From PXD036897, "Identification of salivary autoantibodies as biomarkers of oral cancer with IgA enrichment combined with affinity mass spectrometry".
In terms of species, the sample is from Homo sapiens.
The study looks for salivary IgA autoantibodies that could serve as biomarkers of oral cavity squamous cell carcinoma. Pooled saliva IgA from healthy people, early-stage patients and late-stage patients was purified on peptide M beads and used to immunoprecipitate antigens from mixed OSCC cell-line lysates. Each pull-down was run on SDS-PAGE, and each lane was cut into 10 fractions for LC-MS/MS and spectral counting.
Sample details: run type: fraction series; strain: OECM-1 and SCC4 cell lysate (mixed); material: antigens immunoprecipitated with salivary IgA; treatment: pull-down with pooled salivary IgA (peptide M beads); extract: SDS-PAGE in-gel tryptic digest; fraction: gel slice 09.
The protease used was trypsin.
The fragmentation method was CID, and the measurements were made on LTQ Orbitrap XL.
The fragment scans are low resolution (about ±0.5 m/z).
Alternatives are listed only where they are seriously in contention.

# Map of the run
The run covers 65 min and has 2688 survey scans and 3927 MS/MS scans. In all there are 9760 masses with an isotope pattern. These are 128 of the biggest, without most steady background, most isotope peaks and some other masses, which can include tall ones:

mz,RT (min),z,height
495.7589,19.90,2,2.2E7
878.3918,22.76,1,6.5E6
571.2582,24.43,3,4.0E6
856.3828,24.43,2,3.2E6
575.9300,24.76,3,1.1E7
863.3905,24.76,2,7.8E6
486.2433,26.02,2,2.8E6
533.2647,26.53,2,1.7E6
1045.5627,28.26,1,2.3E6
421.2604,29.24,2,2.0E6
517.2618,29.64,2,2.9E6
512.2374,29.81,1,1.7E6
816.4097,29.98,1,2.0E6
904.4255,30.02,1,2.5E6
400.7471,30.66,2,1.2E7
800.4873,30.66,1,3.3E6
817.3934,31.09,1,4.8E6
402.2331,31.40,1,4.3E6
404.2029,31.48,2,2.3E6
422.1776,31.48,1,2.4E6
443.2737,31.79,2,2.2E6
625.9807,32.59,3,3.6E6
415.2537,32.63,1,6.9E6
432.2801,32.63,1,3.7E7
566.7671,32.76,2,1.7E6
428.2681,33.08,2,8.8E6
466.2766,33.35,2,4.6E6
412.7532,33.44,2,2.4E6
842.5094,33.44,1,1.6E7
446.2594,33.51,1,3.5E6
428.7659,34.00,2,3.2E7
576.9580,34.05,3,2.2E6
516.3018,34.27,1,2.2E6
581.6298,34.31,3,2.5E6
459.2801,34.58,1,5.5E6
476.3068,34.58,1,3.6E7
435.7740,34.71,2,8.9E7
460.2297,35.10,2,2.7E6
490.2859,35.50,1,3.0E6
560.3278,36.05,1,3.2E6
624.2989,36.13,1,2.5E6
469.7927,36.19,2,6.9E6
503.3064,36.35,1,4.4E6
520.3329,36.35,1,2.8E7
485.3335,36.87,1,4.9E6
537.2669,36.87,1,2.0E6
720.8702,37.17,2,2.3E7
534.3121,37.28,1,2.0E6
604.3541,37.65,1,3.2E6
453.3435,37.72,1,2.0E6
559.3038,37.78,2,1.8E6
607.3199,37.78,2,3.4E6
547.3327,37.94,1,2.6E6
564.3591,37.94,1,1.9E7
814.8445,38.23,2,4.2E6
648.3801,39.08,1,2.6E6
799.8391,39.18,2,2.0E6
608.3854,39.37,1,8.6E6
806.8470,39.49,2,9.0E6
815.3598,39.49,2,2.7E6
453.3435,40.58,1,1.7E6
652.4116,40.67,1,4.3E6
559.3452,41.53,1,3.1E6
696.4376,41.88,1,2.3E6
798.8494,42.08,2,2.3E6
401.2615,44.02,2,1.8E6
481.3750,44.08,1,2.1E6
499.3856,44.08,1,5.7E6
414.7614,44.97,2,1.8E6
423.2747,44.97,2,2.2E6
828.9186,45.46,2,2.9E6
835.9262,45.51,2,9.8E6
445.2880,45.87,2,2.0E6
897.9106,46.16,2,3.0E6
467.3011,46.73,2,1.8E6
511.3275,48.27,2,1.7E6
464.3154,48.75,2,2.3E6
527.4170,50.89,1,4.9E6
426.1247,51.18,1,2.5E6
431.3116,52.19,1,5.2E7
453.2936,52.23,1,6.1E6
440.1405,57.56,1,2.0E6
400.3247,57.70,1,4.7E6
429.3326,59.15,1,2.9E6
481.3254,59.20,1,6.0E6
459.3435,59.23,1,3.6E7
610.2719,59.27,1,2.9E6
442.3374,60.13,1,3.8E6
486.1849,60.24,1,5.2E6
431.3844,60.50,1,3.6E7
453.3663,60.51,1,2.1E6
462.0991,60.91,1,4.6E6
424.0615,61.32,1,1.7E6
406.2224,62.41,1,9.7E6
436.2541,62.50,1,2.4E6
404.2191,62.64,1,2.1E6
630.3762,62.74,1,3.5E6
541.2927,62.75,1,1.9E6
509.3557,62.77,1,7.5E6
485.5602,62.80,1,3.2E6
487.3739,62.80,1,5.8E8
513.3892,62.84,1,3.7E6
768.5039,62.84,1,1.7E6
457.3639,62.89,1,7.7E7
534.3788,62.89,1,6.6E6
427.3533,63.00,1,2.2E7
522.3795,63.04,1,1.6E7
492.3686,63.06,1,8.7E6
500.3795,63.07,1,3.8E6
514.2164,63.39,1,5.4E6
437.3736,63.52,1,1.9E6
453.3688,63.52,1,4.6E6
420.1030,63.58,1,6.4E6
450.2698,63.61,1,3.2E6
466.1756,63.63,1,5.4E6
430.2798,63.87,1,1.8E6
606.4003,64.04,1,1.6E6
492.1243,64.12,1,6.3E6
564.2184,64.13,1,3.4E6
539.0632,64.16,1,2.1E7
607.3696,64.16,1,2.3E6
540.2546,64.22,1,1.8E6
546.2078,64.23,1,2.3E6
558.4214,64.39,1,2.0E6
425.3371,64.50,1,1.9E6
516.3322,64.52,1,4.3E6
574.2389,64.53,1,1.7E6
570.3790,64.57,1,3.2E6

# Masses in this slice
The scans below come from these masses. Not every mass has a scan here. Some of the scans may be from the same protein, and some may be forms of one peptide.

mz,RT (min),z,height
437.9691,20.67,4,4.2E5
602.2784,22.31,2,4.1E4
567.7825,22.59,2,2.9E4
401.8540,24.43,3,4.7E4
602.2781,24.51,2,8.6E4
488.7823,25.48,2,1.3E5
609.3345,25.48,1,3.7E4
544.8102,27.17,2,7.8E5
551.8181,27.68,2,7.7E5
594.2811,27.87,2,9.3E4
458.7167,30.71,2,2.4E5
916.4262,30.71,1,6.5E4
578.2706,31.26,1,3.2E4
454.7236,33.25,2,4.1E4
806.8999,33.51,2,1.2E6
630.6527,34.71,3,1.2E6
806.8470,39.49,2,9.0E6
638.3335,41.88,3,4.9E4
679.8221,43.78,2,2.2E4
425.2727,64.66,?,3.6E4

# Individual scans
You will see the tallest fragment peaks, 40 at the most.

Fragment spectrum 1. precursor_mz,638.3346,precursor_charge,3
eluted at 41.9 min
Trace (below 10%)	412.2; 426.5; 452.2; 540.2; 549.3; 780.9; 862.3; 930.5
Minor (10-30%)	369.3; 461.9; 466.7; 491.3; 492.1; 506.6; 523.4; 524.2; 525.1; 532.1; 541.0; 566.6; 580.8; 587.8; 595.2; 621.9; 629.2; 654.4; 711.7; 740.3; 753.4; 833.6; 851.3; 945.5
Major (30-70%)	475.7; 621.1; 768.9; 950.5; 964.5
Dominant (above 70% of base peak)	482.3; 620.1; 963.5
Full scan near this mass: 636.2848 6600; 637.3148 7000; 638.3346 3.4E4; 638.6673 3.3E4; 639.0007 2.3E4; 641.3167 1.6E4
Potential peptides: {"NKC(pam)YTAVVPLVYGGETK": 0.65}
Source protein: Immunoglobulin J chain (JCHAIN, P01591), if the peptide is right
Matched peaks: 491.3 y5 | 654.4 y6 | 753.4 y7 | 963.5 y9 | 482.3 y9^2+ | 532.1 y10^2+ | 851.3 b7 | 426.5 b7^2+ | 950.5 b8 | 475.7 b8^2+ | 524.2 b9^2+ | 580.8 b10^2+ | 768.9 b14^2+ | 833.6 b15^2+ | 964.5 y9 iso1

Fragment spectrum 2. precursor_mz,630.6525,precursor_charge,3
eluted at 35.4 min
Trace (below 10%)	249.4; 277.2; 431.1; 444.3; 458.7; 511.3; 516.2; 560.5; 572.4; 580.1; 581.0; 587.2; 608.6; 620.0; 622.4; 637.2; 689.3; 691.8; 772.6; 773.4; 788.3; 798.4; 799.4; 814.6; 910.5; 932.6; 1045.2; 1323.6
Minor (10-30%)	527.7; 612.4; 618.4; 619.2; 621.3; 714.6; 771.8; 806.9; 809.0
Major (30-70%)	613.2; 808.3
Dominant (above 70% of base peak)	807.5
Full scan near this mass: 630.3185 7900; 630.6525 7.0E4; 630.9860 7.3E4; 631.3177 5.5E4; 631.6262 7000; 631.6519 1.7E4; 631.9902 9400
Potential peptides: {"MAAAAMAAAAGGGAGAARSLSR": 0.90}
Source protein: ADP-ribosylhydrolase ARH3 (ADPRS, Q9NX46)
Matched peaks: 618.4 y5 | 516.2 y18^3+ | 809.0 y19^2+ | 587.2 y21^3+ | 714.6 b18^2+ | 444.3 y4-H2O | 799.4 y8-H2O | 637.2 y15^2+ or b17^2+

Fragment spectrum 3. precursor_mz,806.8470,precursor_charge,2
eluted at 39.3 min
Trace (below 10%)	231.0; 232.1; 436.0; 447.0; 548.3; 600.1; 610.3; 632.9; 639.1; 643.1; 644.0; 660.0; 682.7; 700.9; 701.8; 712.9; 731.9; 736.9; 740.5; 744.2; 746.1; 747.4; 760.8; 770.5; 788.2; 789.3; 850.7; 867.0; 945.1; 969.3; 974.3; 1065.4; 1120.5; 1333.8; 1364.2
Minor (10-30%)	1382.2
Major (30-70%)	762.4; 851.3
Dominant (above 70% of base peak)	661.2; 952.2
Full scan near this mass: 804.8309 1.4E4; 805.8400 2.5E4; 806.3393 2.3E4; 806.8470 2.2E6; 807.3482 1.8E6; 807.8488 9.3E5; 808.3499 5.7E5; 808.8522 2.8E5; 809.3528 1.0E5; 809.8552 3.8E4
Potential peptides: {"M(ox)VETALTPDAC(pam)YPD": 0.40}
Source protein: Immunoglobulin J chain (JCHAIN, P01591), if the peptide is right
Matched peaks: 851.3 y7 | 952.2 y8 | 1065.4 y9 | 548.3 b5 | 661.2 b6 | 762.4 b7 | 1382.2 b12 | 643.1 b6-H2O | 744.2 b7-H2O | 644.0 b6-H2O iso1

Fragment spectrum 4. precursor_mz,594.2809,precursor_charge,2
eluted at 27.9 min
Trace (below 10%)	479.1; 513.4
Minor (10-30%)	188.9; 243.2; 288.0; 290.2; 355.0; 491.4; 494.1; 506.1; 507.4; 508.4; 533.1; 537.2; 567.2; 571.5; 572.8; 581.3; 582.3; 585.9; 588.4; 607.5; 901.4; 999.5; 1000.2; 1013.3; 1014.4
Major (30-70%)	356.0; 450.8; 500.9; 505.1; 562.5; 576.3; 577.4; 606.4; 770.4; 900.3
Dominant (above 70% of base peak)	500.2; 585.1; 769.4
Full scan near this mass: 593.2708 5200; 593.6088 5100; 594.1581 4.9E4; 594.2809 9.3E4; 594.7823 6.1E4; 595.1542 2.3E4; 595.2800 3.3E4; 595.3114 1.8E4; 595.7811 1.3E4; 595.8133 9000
Potential peptides: {"GMVMYTSKDR": 0.99}
Source protein: Pancreatic adenocarcinoma up-regulated factor (ZG16B, Q96DA0)
Matched peaks: 290.2 y2 | 505.1 y4 | 606.4 y5 | 769.4 y6 | 900.3 y7 | 450.8 y7^2+ | 999.5 y8 | 500.2 y8^2+ | 188.9 b2 | 288.0 b3 | 582.3 b5 | 1013.3 b9 | 507.4 b9^2+ | 491.4 y8-H2O^2+ | 585.1 parent-H2O^2+ | 506.1 y4 iso1 | 607.5 y5 iso1 | 901.4 y7 iso1

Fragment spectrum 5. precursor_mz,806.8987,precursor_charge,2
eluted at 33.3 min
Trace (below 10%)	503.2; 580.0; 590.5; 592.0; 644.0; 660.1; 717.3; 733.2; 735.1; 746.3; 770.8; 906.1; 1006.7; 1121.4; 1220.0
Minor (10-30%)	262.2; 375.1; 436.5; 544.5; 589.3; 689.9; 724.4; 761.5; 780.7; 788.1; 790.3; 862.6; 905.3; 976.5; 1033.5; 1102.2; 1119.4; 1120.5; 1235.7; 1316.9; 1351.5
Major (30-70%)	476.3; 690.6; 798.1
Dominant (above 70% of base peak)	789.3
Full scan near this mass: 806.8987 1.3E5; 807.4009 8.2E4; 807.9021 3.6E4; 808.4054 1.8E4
Potential peptides: {"FSGSNSGNTATLTISR": 0.99}
Source protein: Immunoglobulin lambda variable 3-9 (IGLV3-9, A0A075B6K5) (or a close relative)
Matched peaks: 262.2 y2 | 375.1 y3 | 476.3 y4 | 589.3 y5 | 690.6 y6 | 761.5 y7 | 862.6 y8 | 976.5 y9 | 1033.5 y10 | 1120.5 y11 | 689.9 y14^2+ | 580.0 b6 | 1351.5 b14 | 724.4 y15-H2O^2+ | 905.3 b10-H2O | 1119.4 b12-H2O | 798.1 parent-H2O^2+ | 590.5 y5 iso1 | 1121.4 y11 iso1

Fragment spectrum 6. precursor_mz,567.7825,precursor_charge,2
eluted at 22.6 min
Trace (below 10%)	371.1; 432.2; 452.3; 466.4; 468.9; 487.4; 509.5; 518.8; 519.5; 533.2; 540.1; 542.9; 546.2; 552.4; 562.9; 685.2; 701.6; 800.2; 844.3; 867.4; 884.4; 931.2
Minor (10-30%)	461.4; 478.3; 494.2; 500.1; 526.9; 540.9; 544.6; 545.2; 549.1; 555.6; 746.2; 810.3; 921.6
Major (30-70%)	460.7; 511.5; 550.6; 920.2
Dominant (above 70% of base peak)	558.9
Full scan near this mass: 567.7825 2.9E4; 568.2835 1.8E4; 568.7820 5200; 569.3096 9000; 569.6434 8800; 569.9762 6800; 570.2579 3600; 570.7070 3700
Potential peptides: {"ITC(pam)GGNNIGSK": 0.70}
Source protein: Immunoglobulin lambda variable 3-9 (IGLV3-9, A0A075B6K5) (or a close relative), if the peptide is right
Matched peaks: 746.2 y8 | 920.2 y9 | 460.7 y9^2+ | 511.5 y10^2+ | 844.3 b8 | 500.1 y5-H2O | 371.1 b3-H2O | 884.4 b9-NH3 | 558.9 parent-H2O^2+

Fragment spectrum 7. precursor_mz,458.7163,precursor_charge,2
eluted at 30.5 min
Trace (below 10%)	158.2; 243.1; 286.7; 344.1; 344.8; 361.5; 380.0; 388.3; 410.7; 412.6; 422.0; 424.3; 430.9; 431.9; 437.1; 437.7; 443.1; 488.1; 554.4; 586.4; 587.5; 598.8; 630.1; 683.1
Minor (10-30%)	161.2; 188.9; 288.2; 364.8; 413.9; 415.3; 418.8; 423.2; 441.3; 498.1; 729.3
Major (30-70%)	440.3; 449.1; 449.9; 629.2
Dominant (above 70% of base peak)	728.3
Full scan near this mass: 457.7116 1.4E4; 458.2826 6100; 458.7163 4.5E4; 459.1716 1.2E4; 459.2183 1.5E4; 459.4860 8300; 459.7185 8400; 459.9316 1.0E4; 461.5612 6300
Relative to scan 4, the neutral mass is about 271.13 Da lighter. The peaks in common include that scan's b2 and b3. Shifted by that mass, divided by the ion's charge: that scan's y6 to 498.1 (y4 here), y7 to 629.2 (y5 here), y8 to 728.3 (y6 here), y8^2+ to 364.8 (y6^2+ here).
Potential peptides: {"GMVMYTSK": 0.95}
Source protein: Pancreatic adenocarcinoma up-regulated factor (ZG16B, Q96DA0)
Matched peaks: 498.1 y4 | 629.2 y5 | 728.3 y6 | 364.8 y6^2+ | 188.9 b2 | 288.2 b3 | 683.1 b6 | 449.9 parent-H2O^2+ | 630.1 y5 iso1 | 729.3 y6 iso1

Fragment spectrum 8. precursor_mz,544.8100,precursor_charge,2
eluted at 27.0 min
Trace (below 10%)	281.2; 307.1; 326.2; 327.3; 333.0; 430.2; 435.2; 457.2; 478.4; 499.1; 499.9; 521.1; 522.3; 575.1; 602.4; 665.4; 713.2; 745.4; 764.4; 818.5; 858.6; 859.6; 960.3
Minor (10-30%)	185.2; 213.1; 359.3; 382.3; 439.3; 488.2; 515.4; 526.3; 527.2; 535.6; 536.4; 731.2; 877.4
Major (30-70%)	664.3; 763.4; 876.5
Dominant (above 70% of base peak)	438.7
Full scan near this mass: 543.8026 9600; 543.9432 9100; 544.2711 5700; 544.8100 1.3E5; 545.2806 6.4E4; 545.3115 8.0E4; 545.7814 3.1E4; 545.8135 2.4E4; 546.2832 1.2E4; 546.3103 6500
Potential peptides: {"IVLVDNKC(cam)K": 0.99}
Source protein: Immunoglobulin J chain (JCHAIN, P01591)
Matched peaks: 307.1 y2 | 435.2 y3 | 664.3 y5 | 763.4 y6 | 382.3 y6^2+ | 876.5 y7 | 438.7 y7^2+ | 488.2 y8^2+ | 213.1 b2 | 326.2 b3 | 745.4 y6-H2O | 522.3 b5-H2O | 185.2 a2 | 535.6 parent-H2O^2+ | 665.4 y5 iso1 | 877.4 y7 iso1

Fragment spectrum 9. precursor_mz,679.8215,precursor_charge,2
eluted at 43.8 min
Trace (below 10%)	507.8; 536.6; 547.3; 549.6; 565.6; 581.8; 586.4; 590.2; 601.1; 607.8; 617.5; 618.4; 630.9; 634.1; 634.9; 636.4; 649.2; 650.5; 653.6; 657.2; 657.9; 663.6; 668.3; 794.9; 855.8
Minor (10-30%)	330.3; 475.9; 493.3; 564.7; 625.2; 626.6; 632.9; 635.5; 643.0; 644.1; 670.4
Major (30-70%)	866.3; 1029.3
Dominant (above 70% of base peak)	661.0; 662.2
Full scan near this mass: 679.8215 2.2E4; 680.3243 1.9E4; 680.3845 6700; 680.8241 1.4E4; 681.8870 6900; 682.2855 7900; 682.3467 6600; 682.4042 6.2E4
Potential peptides: {"QDM(ox)LESGLGHQK": 0.60}
Source protein: Nesprin-4 (SYNE4, Q8N205), if the peptide is right
Matched peaks: no ion series assigned

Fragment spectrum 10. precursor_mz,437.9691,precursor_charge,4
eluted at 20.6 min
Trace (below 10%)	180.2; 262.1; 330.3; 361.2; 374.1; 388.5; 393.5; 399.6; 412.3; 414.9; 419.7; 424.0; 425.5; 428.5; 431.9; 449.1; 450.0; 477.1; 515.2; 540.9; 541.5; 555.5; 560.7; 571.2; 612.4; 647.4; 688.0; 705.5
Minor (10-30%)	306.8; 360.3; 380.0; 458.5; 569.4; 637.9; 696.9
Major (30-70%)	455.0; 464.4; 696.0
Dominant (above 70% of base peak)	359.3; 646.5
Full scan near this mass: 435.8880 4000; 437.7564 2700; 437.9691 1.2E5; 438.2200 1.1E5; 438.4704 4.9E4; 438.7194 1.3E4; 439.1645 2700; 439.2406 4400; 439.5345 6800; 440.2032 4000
Potential peptides: no reliable match

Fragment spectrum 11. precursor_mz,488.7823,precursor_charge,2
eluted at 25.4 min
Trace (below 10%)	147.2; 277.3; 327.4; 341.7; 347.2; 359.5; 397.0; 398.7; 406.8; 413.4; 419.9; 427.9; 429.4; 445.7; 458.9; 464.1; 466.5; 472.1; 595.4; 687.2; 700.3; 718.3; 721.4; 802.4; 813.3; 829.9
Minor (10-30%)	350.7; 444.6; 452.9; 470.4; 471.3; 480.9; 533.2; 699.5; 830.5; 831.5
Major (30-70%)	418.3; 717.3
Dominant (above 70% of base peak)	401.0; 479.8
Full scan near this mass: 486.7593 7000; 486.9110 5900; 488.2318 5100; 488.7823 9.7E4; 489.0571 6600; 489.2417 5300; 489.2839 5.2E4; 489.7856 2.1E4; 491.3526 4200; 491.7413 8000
Potential peptides: {"VRYNPSLK": 0.95}
Source protein: Carbonic anhydrase 6 (CA6, P23280)
Matched peaks: 147.2 y1 | 347.2 y3 | 721.4 y6 | 533.2 b4 | 717.3 b6 | 830.5 b7 | 699.5 b6-H2O | 802.4 a7 | 479.8 parent-H2O^2+ | 718.3 b6 iso1 | 831.5 b7 iso1

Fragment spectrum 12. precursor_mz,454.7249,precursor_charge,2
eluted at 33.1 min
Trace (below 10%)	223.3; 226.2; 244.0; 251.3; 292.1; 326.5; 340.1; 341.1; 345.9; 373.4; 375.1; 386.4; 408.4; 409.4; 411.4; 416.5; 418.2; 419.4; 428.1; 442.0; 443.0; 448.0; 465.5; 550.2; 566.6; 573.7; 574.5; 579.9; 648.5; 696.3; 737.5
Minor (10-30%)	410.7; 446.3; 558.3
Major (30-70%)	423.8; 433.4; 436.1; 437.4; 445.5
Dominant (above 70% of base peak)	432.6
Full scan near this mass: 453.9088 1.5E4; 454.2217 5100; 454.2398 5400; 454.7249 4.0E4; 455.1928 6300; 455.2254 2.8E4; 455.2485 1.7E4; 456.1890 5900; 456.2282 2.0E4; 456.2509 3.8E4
Potential peptides: {"SSSGLQSSR": 0.35}
Source protein: CREB-regulated transcription coactivator 3 (CRTC3, Q6UUV7), if the peptide is right
Matched peaks: 445.5 parent-H2O^2+

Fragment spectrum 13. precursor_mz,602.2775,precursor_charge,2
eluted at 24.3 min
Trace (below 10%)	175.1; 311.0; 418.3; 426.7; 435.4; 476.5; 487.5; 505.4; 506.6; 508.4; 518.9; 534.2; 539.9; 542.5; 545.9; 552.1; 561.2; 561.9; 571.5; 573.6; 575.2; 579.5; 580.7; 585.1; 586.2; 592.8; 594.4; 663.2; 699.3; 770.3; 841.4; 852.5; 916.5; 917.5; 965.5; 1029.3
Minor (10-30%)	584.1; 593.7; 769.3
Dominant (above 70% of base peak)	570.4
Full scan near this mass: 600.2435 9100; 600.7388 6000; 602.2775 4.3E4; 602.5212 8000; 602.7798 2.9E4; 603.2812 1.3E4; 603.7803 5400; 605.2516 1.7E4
Compared with scan 4, this peptide measures about 15.99 Da heavier. Recurring here: scan 4's y4 and y6. Shifted by that mass, divided by the ion's charge: that scan's b9 to 1029.3, y7 to 916.5, y8^2+ to 508.4.
Potential peptides: {"GMVM(ox)YTSKDR": 0.99}
Source protein: Pancreatic adenocarcinoma up-regulated factor (ZG16B, Q96DA0)
Matched peaks: 175.1 y1 | 418.3 y3 | 505.4 y4 | 769.3 y6 | 916.5 y7 | 508.4 y8^2+ | 699.3 b6 | 1029.3 b9 | 570.4 a5 | 592.8 parent-H2O^2+ | 770.3 y6 iso1

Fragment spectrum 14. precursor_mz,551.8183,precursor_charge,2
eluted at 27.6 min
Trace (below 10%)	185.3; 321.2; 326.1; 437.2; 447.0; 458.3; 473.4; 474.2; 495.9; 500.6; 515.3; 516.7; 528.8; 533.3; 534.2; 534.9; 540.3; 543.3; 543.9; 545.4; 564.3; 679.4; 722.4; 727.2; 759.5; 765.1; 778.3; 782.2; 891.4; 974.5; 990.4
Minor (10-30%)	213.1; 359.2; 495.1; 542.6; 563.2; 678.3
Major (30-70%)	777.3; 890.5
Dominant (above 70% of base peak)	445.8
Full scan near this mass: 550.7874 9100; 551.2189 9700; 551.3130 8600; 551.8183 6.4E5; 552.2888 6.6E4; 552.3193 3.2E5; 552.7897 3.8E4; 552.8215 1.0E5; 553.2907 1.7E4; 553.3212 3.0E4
Compared with scan 8, the neutral mass is about 14.02 Da heavier. Shared peaks include scan 8's b2 and b3. Moved by the same mass, divided by the ion's charge: that scan's y2 to 321.2, y5 to 678.3, y6 to 777.3, y7 to 890.5, y7^2+ to 445.8.
Potential peptides: {"IVLVDNKC(pam)K": 0.75}
Source protein: Immunoglobulin J chain (JCHAIN, P01591), if the peptide is right
Matched peaks: 321.2 y2 | 563.2 y4 | 678.3 y5 | 777.3 y6 | 890.5 y7 | 445.8 y7^2+ | 495.1 y8^2+ | 213.1 b2 | 326.1 b3 | 540.3 b5 | 759.5 y6-H2O | 542.6 parent-H2O^2+ | 564.3 y4 iso1 | 679.4 y5 iso1 | 778.3 y6 iso1 | 891.4 y7 iso1

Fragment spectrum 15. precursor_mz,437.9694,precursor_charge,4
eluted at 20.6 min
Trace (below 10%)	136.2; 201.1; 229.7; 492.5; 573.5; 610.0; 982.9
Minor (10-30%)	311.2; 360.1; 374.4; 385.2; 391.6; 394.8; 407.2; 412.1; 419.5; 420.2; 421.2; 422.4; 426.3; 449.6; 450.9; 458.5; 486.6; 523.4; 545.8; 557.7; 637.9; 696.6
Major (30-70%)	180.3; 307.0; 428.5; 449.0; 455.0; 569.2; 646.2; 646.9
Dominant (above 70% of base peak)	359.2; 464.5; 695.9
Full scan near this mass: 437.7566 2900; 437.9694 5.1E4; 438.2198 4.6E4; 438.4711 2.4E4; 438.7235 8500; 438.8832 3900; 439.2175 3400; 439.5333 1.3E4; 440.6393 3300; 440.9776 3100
Potential peptides: {"GDWVSC(cam)GAM(ox)LSPLLAR": 0.80}
Source protein: Ectonucleoside triphosphate diphosphohydrolase 7 (ENTPD7, Q9NQZ7), if the peptide is right
Matched peaks: 569.2 y5 | 385.2 y7^2+ | 646.2 y12^2+ | 180.3 y3^2+ or b3^2+ | 359.2 y3 or b3 | 695.9 y13^2+ or b13^2+

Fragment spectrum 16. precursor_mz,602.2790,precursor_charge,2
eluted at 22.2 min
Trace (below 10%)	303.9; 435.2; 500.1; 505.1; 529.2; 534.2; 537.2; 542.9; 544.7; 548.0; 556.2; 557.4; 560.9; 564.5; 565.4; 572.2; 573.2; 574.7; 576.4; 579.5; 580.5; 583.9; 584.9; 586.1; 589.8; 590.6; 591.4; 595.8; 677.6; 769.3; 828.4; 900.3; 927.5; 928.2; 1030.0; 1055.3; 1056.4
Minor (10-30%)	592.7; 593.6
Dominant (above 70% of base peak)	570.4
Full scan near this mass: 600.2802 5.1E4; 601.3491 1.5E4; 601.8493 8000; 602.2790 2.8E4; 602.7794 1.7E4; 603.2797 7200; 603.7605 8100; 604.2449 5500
Relative to scan 4, this peptide measures about 16.00 Da heavier. The peaks in common include scan 4's y4, y6 and y7.
Potential peptides: {"GM(ox)VMYTSKDR": 0.90}
Source protein: Pancreatic adenocarcinoma up-regulated factor (ZG16B, Q96DA0)
Matched peaks: 505.1 y4 | 769.3 y6 | 900.3 y7 | 435.2 b4

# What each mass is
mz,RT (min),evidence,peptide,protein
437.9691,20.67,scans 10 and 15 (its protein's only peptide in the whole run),GDWVSC(cam)GAM(ox)LSPLLAR (uncertain),"ENTPD7, if the peptide is right (rests on one peptide)"
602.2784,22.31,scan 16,GM(ox)VMYTSKDR,ZG16B
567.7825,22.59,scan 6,ITC(pam)GGNNIGSK (uncertain),"IGLV3-9 (or a close relative), if the peptide is right"
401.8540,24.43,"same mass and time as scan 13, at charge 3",GMVM(ox)YTSKDR,ZG16B
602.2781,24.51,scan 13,GMVM(ox)YTSKDR,ZG16B
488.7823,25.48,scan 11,VRYNPSLK,CA6
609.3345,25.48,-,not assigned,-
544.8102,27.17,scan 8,IVLVDNKC(cam)K,JCHAIN
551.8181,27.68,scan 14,IVLVDNKC(pam)K (uncertain),"JCHAIN, if the peptide is right"
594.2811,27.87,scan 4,GMVMYTSKDR,ZG16B
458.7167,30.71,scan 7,GMVMYTSK,ZG16B
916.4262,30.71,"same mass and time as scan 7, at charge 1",GMVMYTSK,ZG16B
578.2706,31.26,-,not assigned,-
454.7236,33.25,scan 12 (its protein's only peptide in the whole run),SSSGLQSSR (only a guess),"CRTC3, if the peptide is right (rests on one peptide)"
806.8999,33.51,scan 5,FSGSNSGNTATLTISR,IGLV3-9 (or a close relative)
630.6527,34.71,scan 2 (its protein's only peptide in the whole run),MAAAAMAAAAGGGAGAARSLSR,ADPRS (rests on one peptide)
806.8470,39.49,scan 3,M(ox)VETALTPDAC(pam)YPD (only a guess),"JCHAIN, if the peptide is right"
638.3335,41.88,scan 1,NKC(pam)YTAVVPLVYGGETK (uncertain),"JCHAIN, if the peptide is right"
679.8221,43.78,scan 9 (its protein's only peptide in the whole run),QDM(ox)LESGLGHQK (uncertain),"SYNE4, if the peptide is right (rests on one peptide)"
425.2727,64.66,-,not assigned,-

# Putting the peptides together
- Scans 4, 7, 13 and 16: 2 peptides of Pancreatic adenocarcinoma up-regulated factor (ZG16B, Q96DA0). These scans cover residues 96-105 of its 172 residues.